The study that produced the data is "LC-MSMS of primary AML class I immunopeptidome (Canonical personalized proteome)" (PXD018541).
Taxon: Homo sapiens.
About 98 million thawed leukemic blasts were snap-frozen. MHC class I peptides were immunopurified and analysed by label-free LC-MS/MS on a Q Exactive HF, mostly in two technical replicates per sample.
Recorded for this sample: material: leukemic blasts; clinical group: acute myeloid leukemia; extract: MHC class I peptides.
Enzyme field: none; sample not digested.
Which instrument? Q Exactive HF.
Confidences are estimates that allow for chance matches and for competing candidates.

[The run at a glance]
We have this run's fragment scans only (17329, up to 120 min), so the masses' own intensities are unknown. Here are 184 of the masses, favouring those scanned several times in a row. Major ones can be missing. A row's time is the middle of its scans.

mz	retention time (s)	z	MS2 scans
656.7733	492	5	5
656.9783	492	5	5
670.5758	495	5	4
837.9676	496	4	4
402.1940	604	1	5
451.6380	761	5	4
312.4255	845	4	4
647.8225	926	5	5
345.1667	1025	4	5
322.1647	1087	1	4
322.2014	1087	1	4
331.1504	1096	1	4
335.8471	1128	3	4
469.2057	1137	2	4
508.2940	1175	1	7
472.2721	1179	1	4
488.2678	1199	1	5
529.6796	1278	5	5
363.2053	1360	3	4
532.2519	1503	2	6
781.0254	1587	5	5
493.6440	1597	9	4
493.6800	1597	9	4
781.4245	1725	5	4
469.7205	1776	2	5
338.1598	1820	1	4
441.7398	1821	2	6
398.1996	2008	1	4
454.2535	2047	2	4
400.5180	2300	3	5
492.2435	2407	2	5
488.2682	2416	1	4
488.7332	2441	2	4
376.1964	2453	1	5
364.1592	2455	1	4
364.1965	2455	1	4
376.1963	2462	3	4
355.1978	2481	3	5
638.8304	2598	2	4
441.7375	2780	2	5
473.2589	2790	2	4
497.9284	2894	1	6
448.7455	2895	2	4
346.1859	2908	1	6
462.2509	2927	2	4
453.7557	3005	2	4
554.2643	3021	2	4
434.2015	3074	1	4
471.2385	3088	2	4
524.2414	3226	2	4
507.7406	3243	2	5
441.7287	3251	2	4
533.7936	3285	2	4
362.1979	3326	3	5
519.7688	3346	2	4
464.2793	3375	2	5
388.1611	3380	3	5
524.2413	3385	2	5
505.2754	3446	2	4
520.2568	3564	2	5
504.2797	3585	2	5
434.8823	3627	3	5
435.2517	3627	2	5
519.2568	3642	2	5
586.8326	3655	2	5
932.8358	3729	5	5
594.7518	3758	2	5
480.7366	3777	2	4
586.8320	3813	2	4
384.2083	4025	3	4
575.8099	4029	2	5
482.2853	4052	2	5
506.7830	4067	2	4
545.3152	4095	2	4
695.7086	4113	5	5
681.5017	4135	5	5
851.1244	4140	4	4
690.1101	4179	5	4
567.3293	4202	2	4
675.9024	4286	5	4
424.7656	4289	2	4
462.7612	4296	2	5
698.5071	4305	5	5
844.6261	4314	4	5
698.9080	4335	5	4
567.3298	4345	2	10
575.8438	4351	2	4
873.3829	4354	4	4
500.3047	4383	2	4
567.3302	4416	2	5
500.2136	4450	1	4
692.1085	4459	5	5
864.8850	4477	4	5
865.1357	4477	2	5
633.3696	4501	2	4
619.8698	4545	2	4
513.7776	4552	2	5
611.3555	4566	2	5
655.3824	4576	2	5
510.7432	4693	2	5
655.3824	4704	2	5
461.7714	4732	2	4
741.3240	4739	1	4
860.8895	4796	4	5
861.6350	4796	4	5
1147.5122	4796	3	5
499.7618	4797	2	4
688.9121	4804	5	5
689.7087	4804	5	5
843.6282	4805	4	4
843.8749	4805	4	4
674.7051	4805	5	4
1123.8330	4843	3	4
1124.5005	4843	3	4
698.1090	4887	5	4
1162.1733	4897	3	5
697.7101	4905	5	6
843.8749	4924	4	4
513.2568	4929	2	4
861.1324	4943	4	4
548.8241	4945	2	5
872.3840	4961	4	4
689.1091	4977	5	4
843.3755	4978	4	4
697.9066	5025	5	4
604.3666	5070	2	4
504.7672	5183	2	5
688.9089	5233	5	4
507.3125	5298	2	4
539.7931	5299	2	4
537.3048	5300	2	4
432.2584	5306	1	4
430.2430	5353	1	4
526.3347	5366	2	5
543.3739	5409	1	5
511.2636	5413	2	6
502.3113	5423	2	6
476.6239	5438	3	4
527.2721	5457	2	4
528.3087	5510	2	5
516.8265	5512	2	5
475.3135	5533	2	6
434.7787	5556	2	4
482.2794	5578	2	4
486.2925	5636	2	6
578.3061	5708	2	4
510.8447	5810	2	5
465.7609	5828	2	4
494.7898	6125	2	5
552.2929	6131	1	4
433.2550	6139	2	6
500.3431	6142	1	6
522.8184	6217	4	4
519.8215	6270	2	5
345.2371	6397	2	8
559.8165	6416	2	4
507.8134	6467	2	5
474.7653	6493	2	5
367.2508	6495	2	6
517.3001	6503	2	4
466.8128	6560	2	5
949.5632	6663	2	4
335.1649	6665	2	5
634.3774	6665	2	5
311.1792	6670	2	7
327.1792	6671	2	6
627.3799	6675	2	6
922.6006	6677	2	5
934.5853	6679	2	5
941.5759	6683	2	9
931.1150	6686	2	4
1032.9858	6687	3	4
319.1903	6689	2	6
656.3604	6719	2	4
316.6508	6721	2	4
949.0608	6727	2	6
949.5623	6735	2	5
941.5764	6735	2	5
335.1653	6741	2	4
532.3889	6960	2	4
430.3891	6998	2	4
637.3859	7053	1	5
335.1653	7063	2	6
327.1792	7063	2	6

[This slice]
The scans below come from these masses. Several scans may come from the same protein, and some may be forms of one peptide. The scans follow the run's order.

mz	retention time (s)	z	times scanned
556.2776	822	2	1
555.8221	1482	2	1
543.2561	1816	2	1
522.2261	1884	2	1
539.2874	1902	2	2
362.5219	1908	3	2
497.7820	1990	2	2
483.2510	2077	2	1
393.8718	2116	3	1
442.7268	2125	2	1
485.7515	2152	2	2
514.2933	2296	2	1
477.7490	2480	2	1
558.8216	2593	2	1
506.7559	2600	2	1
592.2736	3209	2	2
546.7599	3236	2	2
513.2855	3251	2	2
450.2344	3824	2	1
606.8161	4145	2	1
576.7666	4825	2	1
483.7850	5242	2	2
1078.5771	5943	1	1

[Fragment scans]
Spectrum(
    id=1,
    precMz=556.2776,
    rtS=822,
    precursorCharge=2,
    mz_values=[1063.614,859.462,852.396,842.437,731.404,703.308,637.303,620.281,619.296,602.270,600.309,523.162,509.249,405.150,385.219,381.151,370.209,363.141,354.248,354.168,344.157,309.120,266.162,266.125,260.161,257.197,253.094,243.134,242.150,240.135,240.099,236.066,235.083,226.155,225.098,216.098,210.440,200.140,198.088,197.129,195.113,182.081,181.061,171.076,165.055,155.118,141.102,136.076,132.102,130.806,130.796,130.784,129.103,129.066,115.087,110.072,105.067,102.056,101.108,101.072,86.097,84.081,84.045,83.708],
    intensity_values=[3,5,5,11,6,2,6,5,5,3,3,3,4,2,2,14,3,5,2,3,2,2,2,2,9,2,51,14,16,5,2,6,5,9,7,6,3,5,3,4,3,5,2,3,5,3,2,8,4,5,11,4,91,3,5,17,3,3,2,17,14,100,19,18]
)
Shortlist: {"DHQKQSQQL": 0.99}
Source protein: Centrosomal protein of 85 kDa (CEP85, Q6P2H3)
Interpreted peaks:
immonium Q-NH3 84.05
immonium K-NH3 84.08
immonium L/I 86.10
immonium Q 101.07
immonium K 101.11
immonium H 110.07
y1 132.10
a2 225.10
b2-H2O 235.08
y2-H2O 242.15
y2-NH3 243.13
b2 253.09
y2 260.16
internal-QSQ 344.16
b3-H2O 363.14
y3-H2O 370.21
b3 381.15
internal-QKQ 385.22
b4 509.25
b5-H2O 619.30
b5-NH3 620.28
b5 637.30
y6 731.40
y7-NH3 842.44
b7 852.40
y7 859.46

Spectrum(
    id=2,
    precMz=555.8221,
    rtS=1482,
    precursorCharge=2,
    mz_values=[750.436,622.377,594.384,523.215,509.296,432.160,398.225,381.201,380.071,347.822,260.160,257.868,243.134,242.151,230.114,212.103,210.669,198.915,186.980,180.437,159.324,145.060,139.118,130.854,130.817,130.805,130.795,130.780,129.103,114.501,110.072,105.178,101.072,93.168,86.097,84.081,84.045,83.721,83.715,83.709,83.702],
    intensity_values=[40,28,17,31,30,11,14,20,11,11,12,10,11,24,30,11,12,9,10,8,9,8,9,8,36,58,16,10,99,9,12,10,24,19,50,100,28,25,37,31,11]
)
Shortlist: {"RSHKIQTQL": 0.99}
Source protein: Zinc phosphodiesterase ELAC protein 2 (ELAC2, Q9BQ52)
Interpreted peaks:
immonium Q-NH3 84.05
immonium K-NH3 84.08
immonium L/I 86.10
immonium Q 101.07
immonium H 110.07
y2-H2O 242.15
y2-NH3 243.13
y2 260.16
b3 381.20
b4 509.30
a5 594.38
b5 622.38
b6 750.44

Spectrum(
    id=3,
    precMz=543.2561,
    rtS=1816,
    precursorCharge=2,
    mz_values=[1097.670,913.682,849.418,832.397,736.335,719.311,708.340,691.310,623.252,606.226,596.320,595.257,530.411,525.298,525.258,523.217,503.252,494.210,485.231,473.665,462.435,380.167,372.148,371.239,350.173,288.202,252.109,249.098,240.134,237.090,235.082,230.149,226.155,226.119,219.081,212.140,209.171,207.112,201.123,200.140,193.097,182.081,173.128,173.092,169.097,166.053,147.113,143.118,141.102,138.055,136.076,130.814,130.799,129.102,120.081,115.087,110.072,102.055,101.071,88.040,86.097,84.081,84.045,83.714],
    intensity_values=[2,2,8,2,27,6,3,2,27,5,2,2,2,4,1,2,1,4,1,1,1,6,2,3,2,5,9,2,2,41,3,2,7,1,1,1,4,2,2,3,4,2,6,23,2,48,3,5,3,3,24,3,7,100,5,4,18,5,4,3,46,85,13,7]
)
Shortlist: {"NHQNEIIAM[+15.9949]": 0.99}
Source protein: DNA polymerase alpha catalytic subunit (POLA1, P09884)
Interpreted peaks:
immonium E-H2O 84.05
immonium L/I 86.10
immonium Q 101.07
immonium E 102.06
immonium H 110.07
y1 166.05
y2-CH4SO 173.09
y2-H2O 219.08
b2-NH3 235.08
y2 237.09
b2 252.11
y3 350.17
internal-QNE 372.15
b3 380.17
internal-QNEI 485.23
b4 494.21
a5 595.26
b5-NH3 606.23
b5 623.25
a6 708.34
b6-NH3 719.31
b6 736.34
b7-NH3 832.40
b7 849.42

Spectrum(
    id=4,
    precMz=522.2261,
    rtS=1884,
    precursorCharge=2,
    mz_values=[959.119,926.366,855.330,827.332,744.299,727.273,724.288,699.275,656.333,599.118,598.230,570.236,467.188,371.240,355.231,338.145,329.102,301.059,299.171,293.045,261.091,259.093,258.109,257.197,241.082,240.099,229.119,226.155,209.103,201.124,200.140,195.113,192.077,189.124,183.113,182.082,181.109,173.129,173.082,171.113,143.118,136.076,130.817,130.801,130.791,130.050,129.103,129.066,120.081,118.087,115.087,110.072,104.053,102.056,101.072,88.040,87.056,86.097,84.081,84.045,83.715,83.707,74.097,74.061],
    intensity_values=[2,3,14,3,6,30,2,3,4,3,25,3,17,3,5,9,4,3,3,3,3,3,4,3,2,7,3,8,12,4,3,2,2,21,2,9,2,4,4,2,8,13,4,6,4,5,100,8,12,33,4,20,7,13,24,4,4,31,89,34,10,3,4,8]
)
Shortlist: {"AHEEMEQAV": 0.99}
Source protein: Cyclin-D1-binding protein 1 (CCNDBP1, O95273)
Interpreted peaks:
immonium E-H2O 84.05
immonium Q 101.07
immonium E 102.06
immonium M 104.05
immonium H 110.07
y1 118.09
y2-H2O 171.11
a2 181.11
y2 189.12
b2 209.10
y3-H2O 299.17
b3 338.15
b4 467.19
a5 570.24
b5 598.23
a6 699.28
b6 727.27
a7 827.33
b7 855.33
b8 926.37

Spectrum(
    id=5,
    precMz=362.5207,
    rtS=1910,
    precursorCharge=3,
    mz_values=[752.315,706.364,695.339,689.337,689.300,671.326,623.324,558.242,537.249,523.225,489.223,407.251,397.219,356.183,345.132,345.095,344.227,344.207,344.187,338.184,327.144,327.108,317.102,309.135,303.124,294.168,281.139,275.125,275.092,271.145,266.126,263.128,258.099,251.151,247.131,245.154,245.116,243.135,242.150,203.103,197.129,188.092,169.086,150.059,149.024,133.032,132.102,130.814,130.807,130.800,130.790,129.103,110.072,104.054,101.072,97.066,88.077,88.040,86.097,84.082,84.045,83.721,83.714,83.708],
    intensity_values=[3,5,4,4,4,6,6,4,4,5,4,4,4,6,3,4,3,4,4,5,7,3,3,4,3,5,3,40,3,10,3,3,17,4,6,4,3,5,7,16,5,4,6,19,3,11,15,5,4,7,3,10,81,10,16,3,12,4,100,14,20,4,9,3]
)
Shortlist: {"HHVDSLHQL": 0.99}
Source protein: Ganglioside-induced differentiation-associated protein 2 (GDAP2, Q9NXN4)
Interpreted peaks:
immonium Q-NH3 84.05
immonium L/I 86.10
immonium D 88.04
immonium Q 101.07
immonium H 110.07
y1 132.10
y2-H2O 242.15
y2-NH3 243.14
b4²⁺ 245.12
a2 247.13
internal-LH 251.15
internal-HQ 266.13
b2 275.13
internal-SLH 338.18
b3-H2O 356.18
y3 397.22
b4 489.22
b5-H2O 558.24
b6-H2O 671.33
b6 689.34
y6-NH3 695.34

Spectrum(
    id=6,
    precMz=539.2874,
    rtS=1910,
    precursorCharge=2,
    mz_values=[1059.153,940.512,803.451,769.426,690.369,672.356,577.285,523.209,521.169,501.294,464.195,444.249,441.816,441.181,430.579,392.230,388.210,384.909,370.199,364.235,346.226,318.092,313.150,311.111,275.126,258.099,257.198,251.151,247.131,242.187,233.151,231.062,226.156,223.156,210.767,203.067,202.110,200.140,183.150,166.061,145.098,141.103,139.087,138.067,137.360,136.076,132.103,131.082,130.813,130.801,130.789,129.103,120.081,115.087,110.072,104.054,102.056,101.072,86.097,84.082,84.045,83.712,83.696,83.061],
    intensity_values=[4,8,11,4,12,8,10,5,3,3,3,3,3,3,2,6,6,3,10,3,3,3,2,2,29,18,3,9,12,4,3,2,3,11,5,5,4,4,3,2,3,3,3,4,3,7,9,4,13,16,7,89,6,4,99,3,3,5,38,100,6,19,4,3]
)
Shortlist: {"HHILKSDDL": 0.99}
Source protein: Kelch-like protein 6 (KLHL6, Q8WZ60)
Interpreted peaks:
immonium K-NH3 84.08
immonium L/I 86.10
immonium H 110.07
y1 132.10
y2 247.13
b4²⁺ 251.15
b2 275.13
internal-SDD 318.09
internal-HIL 364.24
b3-H2O 370.20
b3 388.21
internal-LKSD 444.25
b4 501.29
y5 577.29
y6-H2O 672.36
y6 690.37
y7 803.45
y8 940.51

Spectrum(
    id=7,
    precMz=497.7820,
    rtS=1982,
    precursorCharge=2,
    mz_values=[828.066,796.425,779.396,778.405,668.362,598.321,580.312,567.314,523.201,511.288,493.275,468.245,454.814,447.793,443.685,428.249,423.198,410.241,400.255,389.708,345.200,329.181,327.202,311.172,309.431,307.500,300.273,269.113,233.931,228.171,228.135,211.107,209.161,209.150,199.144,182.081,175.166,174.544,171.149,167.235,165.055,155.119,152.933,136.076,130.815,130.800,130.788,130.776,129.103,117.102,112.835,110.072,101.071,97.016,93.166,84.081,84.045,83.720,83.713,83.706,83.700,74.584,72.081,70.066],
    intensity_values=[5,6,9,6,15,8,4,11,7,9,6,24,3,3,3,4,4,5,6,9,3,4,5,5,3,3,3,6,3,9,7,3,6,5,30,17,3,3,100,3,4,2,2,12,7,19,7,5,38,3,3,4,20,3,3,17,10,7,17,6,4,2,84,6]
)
Shortlist: {"VVQTVKASY": 0.99}
Source protein: Catenin alpha-1 (CTNNA1, P35221)
Interpreted peaks:
immonium V 72.08
immonium Q-NH3 84.05
immonium K-NH3 84.08
immonium Q 101.07
immonium Y 136.08
a2 171.15
y1 182.08
b2 199.14
internal-VQ 228.14
internal-VK 228.17
y2 269.11
internal-VQT-H2O 311.17
b3 327.20
internal-VQT 329.18
y7-H2O²⁺ 389.71
a4 400.26
b4-H2O 410.24
b4 428.25
y4 468.25
y5 567.31
y6 668.36
y7-H2O 778.41
y7-NH3 779.40
y7 796.43

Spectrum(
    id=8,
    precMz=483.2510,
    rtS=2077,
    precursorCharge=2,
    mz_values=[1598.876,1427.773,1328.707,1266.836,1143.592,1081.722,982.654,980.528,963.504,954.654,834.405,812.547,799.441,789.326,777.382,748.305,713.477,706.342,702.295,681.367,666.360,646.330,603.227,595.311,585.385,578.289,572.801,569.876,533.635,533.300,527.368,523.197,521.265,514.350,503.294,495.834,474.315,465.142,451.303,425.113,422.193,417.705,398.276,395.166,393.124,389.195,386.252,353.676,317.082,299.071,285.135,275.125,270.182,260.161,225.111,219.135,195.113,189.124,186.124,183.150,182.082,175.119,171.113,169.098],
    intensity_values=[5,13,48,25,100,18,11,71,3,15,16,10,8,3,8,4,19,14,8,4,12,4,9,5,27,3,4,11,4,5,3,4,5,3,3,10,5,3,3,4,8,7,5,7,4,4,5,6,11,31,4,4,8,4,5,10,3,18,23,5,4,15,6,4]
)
Shortlist: {"FHHVGQAGL": 0.90}
Source protein: Putative heat shock protein HSP 90-alpha A5 (HSP90AA5P, Q58FG0) (or a close relative)
Interpreted peaks:
y2-H2O 171.11
y2 189.12
y3 260.16
b2 285.14
b6²⁺ 353.68
b7²⁺ 389.20
b8²⁺ 417.71
b3 422.19
b4 521.27
b5 578.29
y7 681.37
b6 706.34
b7 777.38
b8 834.41

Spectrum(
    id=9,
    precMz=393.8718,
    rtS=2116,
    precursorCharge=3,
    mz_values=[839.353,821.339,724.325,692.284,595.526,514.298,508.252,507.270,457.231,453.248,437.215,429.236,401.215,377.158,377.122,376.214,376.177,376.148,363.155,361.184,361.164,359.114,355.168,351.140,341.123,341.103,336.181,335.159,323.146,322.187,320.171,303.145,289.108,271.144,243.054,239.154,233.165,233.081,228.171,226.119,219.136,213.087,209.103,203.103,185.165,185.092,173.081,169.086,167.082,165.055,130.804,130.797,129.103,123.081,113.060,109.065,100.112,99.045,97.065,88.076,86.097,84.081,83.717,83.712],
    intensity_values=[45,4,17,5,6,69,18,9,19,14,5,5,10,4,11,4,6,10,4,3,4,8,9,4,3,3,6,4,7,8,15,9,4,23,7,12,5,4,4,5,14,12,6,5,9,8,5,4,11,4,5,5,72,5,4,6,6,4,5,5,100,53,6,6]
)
Shortlist: {"IVKDSEADRF": 0.99}
Source protein: Nuclear pore membrane glycoprotein 210 (NUP210, Q8TEM1)
Interpreted peaks:
immonium K-NH3 84.08
immonium L/I 86.10
a2 185.17
y2 322.19
y3 437.22
y4 508.25
y6 724.33
y7-H2O 821.34
y7 839.35

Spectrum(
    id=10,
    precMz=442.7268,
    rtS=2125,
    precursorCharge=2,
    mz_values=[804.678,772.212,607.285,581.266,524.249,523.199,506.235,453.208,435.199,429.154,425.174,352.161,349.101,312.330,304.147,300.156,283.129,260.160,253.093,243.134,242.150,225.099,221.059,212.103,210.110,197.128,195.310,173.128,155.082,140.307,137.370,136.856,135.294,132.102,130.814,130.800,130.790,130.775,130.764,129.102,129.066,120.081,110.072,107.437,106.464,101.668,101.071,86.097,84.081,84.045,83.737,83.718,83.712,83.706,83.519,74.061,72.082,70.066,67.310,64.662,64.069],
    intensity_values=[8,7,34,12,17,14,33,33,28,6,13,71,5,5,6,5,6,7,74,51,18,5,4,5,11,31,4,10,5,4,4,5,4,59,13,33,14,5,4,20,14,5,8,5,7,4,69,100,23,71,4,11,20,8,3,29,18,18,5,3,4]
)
Shortlist: {"DHVTATQL": 0.99}
Source protein: Lipopolysaccharide-responsive and beige-like anchor protein (LRBA, P50851)
Interpreted peaks:
immonium V 72.08
immonium T 74.06
immonium Q-NH3 84.05
immonium L/I 86.10
immonium Q 101.07
immonium H 110.07
y1 132.10
a2 225.10
y2-H2O 242.15
y2-NH3 243.13
b2 253.09
y2 260.16
b6-H2O²⁺ 304.15
b3 352.16
b4-H2O 435.20
b4 453.21
b5-H2O 506.24
b5 524.25
b6-H2O 607.29

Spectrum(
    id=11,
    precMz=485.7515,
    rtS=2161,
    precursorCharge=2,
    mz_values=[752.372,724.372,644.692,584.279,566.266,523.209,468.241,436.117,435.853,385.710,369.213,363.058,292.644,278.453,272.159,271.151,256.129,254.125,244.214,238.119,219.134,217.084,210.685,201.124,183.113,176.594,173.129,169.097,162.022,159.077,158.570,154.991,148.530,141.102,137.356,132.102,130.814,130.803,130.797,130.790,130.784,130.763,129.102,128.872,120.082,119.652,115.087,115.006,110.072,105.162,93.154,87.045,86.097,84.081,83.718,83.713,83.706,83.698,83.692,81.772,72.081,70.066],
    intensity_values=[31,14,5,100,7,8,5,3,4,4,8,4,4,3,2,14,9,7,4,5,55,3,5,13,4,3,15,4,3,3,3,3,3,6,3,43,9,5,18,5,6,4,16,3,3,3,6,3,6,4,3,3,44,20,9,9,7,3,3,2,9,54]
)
Shortlist: {"NRPTDPASL": 0.95}
Source protein: Vitamin K-dependent gamma-carboxylase (GGCX, P38435)
Interpreted peaks:
immonium P 70.07
immonium L/I 86.10
y1 132.10
internal-PA-CO 141.10
internal-AS 159.08
internal-PA 169.10
y2-H2O 201.12
internal-TD 217.08
y2 219.13
internal-PAS-H2O 238.12
b2-NH3 254.13
internal-PAS 256.13
b2 271.15
y3-H2O 272.16
b5²⁺ 292.64
y4-H2O 369.21
b5-H2O 566.27
b5 584.28
a7 724.37
b7 752.37

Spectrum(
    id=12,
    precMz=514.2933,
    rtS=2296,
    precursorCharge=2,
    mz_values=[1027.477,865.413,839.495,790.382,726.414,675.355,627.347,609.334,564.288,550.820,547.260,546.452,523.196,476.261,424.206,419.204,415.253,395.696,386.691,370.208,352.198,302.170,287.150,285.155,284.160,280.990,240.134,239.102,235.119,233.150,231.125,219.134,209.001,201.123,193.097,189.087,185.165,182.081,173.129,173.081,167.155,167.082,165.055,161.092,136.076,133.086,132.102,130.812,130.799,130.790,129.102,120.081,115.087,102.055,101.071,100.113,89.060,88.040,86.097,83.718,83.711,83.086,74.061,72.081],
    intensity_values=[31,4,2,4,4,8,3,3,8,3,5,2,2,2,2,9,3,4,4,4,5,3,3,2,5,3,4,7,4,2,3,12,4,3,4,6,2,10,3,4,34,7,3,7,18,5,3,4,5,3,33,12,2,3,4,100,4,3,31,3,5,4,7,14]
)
Shortlist: {"TSLVEKHTL": 0.99}
Source protein: Ninein (NIN, Q8N4C6)
Interpreted peaks:
immonium V 72.08
a1 74.06
immonium L/I 86.10
immonium E 102.06
y1 132.10
a2 161.09
b2 189.09
y2 233.15
b3-H2O 284.16
b3 302.17
y3-H2O 352.20
y3 370.21
y5-H2O 609.33
y5 627.35
y6 726.41
y7 839.50

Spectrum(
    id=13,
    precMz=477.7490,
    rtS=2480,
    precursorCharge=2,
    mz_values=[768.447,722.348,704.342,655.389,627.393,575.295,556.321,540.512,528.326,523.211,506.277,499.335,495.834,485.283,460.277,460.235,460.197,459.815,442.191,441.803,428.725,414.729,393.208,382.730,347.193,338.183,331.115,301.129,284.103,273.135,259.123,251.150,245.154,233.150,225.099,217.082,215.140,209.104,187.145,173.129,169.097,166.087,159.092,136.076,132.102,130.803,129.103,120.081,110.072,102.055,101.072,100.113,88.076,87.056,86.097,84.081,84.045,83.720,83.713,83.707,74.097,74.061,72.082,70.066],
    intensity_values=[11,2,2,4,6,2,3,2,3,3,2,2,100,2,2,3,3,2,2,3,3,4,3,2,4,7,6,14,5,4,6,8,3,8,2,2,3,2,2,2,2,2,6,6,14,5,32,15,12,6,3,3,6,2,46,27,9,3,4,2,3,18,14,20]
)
Shortlist: {"IHSPASETL": 0.99}
Source protein: Ferry endosomal RAB5 effector complex subunit 3 (FERRY3, Q9NQ89)
Interpreted peaks:
immonium P 70.07
immonium T 74.06
immonium E-H2O 84.05
immonium L/I 86.10
immonium E 102.06
immonium H 110.07
y1 132.10
y2-H2O 215.14
y2 233.15
b2 251.15
b3 338.18
b5 506.28
b6-H2O 575.30
y7 704.34
b7 722.35

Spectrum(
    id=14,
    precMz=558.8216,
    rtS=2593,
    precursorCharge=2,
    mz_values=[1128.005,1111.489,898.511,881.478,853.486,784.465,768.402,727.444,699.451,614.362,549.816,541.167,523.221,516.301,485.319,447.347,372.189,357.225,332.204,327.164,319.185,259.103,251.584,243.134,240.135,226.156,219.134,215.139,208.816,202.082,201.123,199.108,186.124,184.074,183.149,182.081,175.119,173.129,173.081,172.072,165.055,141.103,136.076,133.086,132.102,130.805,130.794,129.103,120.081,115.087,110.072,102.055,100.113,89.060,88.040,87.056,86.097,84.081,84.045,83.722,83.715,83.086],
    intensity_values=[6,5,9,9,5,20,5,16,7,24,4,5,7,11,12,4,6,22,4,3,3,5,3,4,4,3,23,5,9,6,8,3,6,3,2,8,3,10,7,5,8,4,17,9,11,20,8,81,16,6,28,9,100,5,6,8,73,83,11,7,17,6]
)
Shortlist: {"RTVKELGNSL": 0.99}
Source protein: U4/U6 small nuclear ribonucleoprotein Prp31 (PRPF31, Q8WWY3)
Interpreted peaks:
immonium E-H2O 84.05
immonium K-NH3 84.08
immonium L/I 86.10
immonium N 87.06
immonium E 102.06
y1 132.10
y2-H2O 201.12
y2 219.13
internal-GNS 259.10
b3 357.23
y4-H2O 372.19
b4 485.32
precursor-H2O²⁺ 549.82
b5 614.36
a6 699.45
b6 727.44
b7 784.47
b8-NH3 881.48
b8 898.51

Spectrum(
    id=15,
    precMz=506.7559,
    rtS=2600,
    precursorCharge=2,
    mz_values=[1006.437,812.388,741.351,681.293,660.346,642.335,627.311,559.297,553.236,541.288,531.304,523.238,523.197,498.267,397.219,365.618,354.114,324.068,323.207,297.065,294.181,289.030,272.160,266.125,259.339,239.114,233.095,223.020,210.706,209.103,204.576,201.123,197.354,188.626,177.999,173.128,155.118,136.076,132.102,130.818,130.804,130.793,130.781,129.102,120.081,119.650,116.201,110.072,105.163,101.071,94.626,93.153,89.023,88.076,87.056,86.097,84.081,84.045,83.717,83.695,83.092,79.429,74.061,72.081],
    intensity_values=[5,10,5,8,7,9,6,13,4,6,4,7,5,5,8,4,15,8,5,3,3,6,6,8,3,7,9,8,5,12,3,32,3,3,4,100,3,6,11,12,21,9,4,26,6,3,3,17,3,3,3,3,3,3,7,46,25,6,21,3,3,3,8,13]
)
Shortlist: {"SLANETHQL": 0.99}
Source protein: TNFAIP3-interacting protein 2 (TNIP2, Q8NFZ5)
Interpreted peaks:
immonium T 74.06
immonium E-H2O 84.05
immonium L/I 86.10
immonium N 87.06
immonium Q 101.07
immonium H 110.07
y1 132.10
a2 173.13
b2 201.12
b3 272.16
y3 397.22
y4 498.27
y5 627.31
y6 741.35
y7 812.39

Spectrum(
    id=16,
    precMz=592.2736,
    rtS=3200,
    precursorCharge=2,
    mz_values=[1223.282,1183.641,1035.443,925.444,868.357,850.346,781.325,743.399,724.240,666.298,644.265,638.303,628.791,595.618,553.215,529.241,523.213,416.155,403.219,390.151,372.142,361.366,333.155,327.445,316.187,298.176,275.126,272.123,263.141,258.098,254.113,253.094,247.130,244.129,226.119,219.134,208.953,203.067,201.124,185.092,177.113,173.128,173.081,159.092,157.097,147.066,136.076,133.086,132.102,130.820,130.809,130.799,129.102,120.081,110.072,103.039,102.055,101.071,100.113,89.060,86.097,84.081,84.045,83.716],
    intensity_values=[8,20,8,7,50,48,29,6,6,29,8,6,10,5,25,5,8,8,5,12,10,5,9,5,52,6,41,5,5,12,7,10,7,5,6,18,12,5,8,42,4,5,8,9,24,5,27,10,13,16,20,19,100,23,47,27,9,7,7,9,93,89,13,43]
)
Shortlist: {"HHDYIDSPSL": 0.99}
Source protein: Interferon-induced protein 44 (IFI44, Q8TCB0)
Interpreted peaks:
immonium L/I 86.10
immonium H 110.07
y1 132.10
immonium Y 136.08
internal-SP-CO 157.10
internal-SP 185.09
y2-H2O 201.12
internal-DS 203.07
y2 219.13
a2 247.13
internal-HD 253.09
internal-SPS-H2O 254.11
internal-SPS 272.12
b2 275.13
y3-H2O 298.18
y3 316.19
b3-H2O 372.14
b3 390.15
y4 403.22
internal-HDY 416.16
internal-HDYI 529.24
b4 553.22
a5 638.30
b5 666.30
b6 781.33
b7-H2O 850.35
b7 868.36

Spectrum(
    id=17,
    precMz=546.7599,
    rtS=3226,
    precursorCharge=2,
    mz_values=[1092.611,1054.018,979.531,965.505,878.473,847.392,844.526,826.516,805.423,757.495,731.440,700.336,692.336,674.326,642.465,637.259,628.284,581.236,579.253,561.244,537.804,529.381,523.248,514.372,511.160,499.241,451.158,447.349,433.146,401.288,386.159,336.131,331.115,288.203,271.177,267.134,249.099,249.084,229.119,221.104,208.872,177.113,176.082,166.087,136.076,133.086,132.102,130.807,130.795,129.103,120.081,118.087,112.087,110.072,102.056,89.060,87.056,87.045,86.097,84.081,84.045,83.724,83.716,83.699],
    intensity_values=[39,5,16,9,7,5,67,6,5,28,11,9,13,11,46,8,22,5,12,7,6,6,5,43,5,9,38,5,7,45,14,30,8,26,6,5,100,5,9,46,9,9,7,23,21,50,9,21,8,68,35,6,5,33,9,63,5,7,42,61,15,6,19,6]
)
Shortlist: {"[-17.0265]-QHHLEPTTF": 0.99}
Source protein: Ral GTPase-activating protein subunit alpha-1 (RALGAPA1, Q6GYQ0)
Interpreted peaks:
a1 84.05
immonium L/I 86.10
immonium E 102.06
immonium H 110.07
immonium F 120.08
y1 166.09
a2 221.10
b2 249.10
y2 267.13
b3 386.16
b4 499.24
b5 628.28

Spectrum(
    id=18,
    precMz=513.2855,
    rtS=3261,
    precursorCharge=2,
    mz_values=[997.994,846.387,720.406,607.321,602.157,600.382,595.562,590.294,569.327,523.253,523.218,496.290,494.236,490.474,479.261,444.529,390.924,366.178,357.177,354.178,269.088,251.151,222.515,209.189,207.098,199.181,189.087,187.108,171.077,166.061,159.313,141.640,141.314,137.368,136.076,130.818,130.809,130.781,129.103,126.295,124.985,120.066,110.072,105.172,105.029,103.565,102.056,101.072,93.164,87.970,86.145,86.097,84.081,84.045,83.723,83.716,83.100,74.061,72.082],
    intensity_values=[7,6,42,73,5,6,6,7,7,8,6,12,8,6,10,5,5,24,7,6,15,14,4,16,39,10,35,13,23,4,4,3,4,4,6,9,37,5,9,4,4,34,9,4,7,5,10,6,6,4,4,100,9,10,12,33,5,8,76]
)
Shortlist: {"IHDIQIVST": 0.99}
Source protein: Nuclear pore membrane glycoprotein 210 (NUP210, Q8TEM1)
Interpreted peaks:
immonium V 72.08
immonium T 74.06
immonium Q-NH3 84.05
immonium L/I 86.10
immonium Q 101.07
y1-H2O 102.06
immonium H 110.07
y1 120.07
internal-VS 187.11
y2-H2O 189.09
y2 207.10
b2 251.15
internal-DIQ 357.18
b3 366.18
b4 479.26
internal-HDIQ 494.24
b5-NH3 590.29
b5 607.32
b6 720.41

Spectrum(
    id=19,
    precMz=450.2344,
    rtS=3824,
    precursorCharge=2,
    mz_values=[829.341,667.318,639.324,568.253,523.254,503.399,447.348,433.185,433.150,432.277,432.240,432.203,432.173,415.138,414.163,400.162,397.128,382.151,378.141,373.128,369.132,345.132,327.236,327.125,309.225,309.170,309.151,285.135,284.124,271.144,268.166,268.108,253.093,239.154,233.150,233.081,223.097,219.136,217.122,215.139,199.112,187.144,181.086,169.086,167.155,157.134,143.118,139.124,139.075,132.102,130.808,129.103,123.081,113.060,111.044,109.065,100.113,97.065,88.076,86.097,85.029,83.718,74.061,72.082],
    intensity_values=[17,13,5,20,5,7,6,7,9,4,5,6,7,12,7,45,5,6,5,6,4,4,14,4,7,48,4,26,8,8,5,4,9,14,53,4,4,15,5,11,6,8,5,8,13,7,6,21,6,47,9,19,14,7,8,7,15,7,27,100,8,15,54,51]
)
Shortlist: {"FHDPAVTL": 0.99}
Source protein: Pantetheinase (VNN1, O95497)
Interpreted peaks:
immonium V 72.08
immonium T 74.06
immonium L/I 86.10
y1 132.10
y2-H2O 215.14
y2 233.15
internal-HD 253.09
internal-PAV 268.17
internal-DPA 284.12
b2 285.14
b3-H2O 382.15
b3 400.16
b5 568.25
a6 639.32
b6 667.32

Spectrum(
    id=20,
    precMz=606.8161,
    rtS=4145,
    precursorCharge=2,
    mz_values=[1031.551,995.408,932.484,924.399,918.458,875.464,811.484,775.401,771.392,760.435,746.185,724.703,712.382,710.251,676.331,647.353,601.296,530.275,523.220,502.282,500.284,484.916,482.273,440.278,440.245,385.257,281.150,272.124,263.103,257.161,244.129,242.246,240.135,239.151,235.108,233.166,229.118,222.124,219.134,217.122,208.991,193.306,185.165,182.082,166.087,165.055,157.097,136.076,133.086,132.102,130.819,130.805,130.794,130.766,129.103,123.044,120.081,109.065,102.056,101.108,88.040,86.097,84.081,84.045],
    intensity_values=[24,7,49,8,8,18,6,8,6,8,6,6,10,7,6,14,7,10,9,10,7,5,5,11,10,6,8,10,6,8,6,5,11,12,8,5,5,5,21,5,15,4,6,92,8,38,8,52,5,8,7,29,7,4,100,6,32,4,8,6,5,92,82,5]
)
Shortlist: {"KQKDFLDGVY": 0.99}
Source protein: Filamin-B (FLNB, O75369)
Interpreted peaks:
immonium Q-NH3 84.05
immonium K-NH3 84.08
immonium L/I 86.10
immonium D 88.04
a1 101.11
immonium F 120.08
internal-GV-CO 129.10
immonium Y 136.08
internal-GV 157.10
y1 182.08
internal-LD 229.12
internal-DF-CO 235.11
b2-H2O 239.15
b2-NH3 240.14
internal-KD 244.13
b2 257.16
internal-DF 263.10
internal-DGV 272.12
y2 281.15
b3 385.26
b4-H2O 482.27
b4 500.28
b5 647.35
b6 760.44
b7 875.46
b8 932.48
b9 1031.55

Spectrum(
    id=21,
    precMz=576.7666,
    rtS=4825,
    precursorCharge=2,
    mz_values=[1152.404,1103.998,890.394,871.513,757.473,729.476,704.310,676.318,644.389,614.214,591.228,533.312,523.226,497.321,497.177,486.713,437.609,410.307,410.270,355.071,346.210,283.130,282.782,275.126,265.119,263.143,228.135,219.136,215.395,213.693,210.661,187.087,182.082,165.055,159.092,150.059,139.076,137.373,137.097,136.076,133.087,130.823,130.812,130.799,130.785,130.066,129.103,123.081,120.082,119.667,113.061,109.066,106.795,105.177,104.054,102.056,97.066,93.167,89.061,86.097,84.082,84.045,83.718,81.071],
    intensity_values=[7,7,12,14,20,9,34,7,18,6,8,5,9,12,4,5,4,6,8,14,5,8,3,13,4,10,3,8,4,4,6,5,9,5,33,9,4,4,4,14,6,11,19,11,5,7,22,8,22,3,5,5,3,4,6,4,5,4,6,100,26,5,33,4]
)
Shortlist: {"HHSNDIWIM": 0.99}
Source protein: Purine nucleoside phosphorylase LACC1 (LACC1, Q8IV20)
Interpreted peaks:
immonium L/I 86.10
immonium M 104.05
y1 150.06
immonium W 159.09
y2 263.14
b2 275.13
b5 591.23
a6 676.32
b6 704.31
b7 890.39

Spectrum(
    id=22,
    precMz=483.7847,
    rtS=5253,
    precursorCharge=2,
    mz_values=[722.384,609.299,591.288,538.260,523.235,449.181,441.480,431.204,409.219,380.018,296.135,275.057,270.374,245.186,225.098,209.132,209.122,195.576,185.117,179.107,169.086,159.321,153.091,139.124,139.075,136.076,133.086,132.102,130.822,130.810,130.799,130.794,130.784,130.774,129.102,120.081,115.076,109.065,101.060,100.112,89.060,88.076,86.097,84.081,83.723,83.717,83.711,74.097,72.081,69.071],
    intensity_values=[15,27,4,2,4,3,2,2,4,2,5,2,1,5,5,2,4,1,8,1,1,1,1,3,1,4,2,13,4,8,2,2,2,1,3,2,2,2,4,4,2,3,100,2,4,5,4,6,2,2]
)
Shortlist: {"SHAIEALIL": 0.99}
Source protein: Integrator complex subunit 7 (INTS7, Q9NVH2)
Interpreted peaks:
immonium L/I 86.10
y1 132.10
b2 225.10
y2 245.19
b3 296.14
b4 409.22
b5 538.26
b6-H2O 591.29
b6 609.30
b7 722.38

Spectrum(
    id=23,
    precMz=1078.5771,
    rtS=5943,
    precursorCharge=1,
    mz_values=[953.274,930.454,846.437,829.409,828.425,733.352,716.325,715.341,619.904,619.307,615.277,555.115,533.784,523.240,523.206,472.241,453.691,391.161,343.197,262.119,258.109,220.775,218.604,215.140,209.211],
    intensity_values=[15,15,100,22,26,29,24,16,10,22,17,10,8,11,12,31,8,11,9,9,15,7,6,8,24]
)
Shortlist: {"TLQEFNITL": 0.99}
Source protein: DENN domain-containing protein 5A (DENND5A, Q6IQ26)
Interpreted peaks:
b2 215.14
internal-QE 258.11
internal-FN 262.12
b3 343.20
internal-EFN 391.16
b4 472.24
b5 619.31
b6-H2O 715.34
b6-NH3 716.33
b6 733.35
b7-H2O 828.43
b7-NH3 829.41
b7 846.44
b8-NH3 930.45

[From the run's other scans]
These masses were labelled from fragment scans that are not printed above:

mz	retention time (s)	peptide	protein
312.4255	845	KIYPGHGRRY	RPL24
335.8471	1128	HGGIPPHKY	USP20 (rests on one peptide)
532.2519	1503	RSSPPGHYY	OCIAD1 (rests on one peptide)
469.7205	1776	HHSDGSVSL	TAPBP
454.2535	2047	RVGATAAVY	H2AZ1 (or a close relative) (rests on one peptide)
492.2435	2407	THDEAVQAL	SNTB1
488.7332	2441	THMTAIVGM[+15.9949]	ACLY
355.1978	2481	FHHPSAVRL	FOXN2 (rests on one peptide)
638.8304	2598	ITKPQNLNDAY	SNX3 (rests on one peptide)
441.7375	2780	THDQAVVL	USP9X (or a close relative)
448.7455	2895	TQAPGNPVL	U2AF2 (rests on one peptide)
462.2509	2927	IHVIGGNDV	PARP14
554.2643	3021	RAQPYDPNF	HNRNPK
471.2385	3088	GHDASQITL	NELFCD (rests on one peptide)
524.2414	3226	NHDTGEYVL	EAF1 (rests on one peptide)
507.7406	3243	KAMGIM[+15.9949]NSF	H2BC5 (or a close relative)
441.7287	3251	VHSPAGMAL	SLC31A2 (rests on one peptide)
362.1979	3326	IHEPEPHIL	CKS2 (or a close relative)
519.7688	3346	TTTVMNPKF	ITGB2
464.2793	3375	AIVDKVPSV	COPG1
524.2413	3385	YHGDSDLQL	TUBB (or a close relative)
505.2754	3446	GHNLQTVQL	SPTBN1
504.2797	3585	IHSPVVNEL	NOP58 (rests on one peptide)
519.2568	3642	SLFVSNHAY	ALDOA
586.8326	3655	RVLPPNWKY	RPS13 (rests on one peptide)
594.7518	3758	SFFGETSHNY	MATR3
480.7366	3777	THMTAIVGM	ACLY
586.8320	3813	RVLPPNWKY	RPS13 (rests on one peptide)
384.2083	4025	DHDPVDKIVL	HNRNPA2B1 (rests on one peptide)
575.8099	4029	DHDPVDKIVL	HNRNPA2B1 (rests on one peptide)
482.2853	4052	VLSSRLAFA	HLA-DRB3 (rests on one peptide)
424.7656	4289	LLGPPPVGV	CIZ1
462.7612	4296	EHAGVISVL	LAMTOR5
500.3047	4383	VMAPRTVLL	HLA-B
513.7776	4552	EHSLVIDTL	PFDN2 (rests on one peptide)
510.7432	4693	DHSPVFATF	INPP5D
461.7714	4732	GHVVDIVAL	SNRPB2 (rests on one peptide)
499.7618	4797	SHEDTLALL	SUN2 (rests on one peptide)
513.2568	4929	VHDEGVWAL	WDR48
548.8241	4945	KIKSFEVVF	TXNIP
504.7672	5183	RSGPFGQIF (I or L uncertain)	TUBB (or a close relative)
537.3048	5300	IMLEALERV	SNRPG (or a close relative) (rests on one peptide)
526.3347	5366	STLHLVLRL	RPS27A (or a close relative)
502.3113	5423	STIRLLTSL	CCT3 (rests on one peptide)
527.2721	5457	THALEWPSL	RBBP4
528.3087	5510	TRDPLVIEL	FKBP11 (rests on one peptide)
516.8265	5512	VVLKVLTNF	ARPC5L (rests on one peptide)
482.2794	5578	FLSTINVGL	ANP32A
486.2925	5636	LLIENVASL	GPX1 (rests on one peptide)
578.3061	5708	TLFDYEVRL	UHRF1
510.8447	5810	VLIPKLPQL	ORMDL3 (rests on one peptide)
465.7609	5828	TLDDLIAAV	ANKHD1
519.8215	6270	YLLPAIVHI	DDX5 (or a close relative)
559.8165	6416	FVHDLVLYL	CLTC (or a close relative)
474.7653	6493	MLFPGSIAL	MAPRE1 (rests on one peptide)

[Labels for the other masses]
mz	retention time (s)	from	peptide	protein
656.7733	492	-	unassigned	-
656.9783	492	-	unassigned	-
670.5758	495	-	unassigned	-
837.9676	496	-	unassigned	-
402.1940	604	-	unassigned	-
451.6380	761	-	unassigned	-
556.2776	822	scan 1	DHQKQSQQL	CEP85
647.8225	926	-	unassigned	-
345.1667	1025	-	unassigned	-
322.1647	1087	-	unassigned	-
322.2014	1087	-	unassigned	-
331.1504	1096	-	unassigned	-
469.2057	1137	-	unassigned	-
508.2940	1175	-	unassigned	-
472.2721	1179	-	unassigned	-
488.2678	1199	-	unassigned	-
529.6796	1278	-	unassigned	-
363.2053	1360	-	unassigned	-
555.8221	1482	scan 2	RSHKIQTQL	ELAC2
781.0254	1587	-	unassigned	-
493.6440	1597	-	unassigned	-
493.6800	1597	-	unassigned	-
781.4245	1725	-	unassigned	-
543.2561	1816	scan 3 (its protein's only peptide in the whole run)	NHQNEIIAM[+15.9949]	POLA1 (rests on one peptide)
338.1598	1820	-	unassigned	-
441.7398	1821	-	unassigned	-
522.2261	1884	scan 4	AHEEMEQAV	CCNDBP1
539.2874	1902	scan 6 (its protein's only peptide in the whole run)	HHILKSDDL	KLHL6 (rests on one peptide)
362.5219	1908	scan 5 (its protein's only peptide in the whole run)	HHVDSLHQL	GDAP2 (rests on one peptide)
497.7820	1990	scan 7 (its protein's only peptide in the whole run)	VVQTVKASY	CTNNA1 (rests on one peptide)
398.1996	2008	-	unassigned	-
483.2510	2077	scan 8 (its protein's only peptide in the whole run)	FHHVGQAGL	HSP90AA5P (or a close relative) (rests on one peptide)
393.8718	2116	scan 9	IVKDSEADRF	NUP210
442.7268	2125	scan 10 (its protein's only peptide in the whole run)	DHVTATQL	LRBA (rests on one peptide)
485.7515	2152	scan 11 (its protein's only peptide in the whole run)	NRPTDPASL	GGCX (rests on one peptide)
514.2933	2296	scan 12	TSLVEKHTL	NIN
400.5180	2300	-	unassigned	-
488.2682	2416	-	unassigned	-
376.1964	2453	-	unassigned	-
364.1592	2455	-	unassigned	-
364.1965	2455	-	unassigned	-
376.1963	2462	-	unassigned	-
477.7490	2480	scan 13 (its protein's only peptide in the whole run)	IHSPASETL	FERRY3 (rests on one peptide)
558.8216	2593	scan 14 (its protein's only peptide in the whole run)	RTVKELGNSL	PRPF31 (rests on one peptide)
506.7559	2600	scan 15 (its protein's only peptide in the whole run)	SLANETHQL	TNIP2 (rests on one peptide)
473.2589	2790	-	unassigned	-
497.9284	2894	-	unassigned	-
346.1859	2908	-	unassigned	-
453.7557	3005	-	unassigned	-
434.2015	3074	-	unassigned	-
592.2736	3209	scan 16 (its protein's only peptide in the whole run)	HHDYIDSPSL	IFI44 (rests on one peptide)
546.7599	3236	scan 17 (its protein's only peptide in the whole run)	[-17.0265]-QHHLEPTTF	RALGAPA1 (rests on one peptide)
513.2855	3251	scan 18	IHDIQIVST	NUP210
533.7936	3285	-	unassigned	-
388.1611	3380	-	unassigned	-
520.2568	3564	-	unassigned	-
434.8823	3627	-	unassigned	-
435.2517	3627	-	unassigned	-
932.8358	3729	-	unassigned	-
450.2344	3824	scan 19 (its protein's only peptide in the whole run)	FHDPAVTL	VNN1 (rests on one peptide)
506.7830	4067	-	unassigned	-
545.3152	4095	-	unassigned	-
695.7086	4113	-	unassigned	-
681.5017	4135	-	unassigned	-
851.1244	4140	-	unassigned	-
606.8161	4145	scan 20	KQKDFLDGVY	FLNB
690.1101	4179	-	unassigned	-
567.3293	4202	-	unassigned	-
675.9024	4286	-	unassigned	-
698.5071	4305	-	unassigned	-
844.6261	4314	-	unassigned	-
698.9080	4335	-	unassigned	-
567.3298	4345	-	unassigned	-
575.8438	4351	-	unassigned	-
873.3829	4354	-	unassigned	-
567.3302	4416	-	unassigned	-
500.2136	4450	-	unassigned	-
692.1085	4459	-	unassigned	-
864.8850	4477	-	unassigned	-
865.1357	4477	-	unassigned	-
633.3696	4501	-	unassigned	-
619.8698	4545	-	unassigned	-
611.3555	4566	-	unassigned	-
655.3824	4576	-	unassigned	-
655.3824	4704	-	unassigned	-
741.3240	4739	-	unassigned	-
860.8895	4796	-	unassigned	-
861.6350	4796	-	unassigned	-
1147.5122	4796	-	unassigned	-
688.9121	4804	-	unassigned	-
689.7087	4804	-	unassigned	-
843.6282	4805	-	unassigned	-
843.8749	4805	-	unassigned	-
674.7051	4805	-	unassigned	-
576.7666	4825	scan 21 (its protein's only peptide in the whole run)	HHSNDIWIM	LACC1 (rests on one peptide)
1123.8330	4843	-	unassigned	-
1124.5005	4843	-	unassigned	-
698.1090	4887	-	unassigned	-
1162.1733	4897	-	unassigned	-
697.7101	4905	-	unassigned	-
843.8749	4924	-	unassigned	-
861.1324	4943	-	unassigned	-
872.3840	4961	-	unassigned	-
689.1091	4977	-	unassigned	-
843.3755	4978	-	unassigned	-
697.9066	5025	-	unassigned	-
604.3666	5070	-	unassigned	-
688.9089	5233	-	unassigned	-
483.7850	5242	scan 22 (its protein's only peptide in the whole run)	SHAIEALIL	INTS7 (rests on one peptide)
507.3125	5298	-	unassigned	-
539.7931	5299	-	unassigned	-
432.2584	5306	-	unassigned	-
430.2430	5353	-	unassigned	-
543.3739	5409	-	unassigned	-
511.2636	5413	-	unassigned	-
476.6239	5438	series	probably an ethoxylated polymer, in a series 44.026 Da apart in neutral mass	-
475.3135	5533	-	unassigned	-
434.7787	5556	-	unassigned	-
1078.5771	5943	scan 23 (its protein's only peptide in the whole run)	TLQEFNITL	DENND5A (rests on one peptide)
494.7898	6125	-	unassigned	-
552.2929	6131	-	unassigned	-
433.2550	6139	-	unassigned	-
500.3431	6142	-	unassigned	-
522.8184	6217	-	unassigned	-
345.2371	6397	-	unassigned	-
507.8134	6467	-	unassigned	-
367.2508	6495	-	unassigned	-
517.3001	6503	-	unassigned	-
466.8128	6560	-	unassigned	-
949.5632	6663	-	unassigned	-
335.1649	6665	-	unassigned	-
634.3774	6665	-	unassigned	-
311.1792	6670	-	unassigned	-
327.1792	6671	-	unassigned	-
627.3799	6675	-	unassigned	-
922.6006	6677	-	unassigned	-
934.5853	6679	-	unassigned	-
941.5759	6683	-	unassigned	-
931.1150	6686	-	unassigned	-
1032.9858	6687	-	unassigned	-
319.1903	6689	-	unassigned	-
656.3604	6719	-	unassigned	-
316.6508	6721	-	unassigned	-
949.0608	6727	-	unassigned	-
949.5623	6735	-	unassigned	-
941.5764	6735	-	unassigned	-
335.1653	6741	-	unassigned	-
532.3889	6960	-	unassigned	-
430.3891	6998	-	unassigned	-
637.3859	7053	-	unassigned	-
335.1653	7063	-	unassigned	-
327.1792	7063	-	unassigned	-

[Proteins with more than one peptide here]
- Scans 9 and 18: 2 peptides of Nuclear pore membrane glycoprotein 210 (NUP210, Q8TEM1). These scans cover residues 116-124 and 161-170 of its 1887 residues.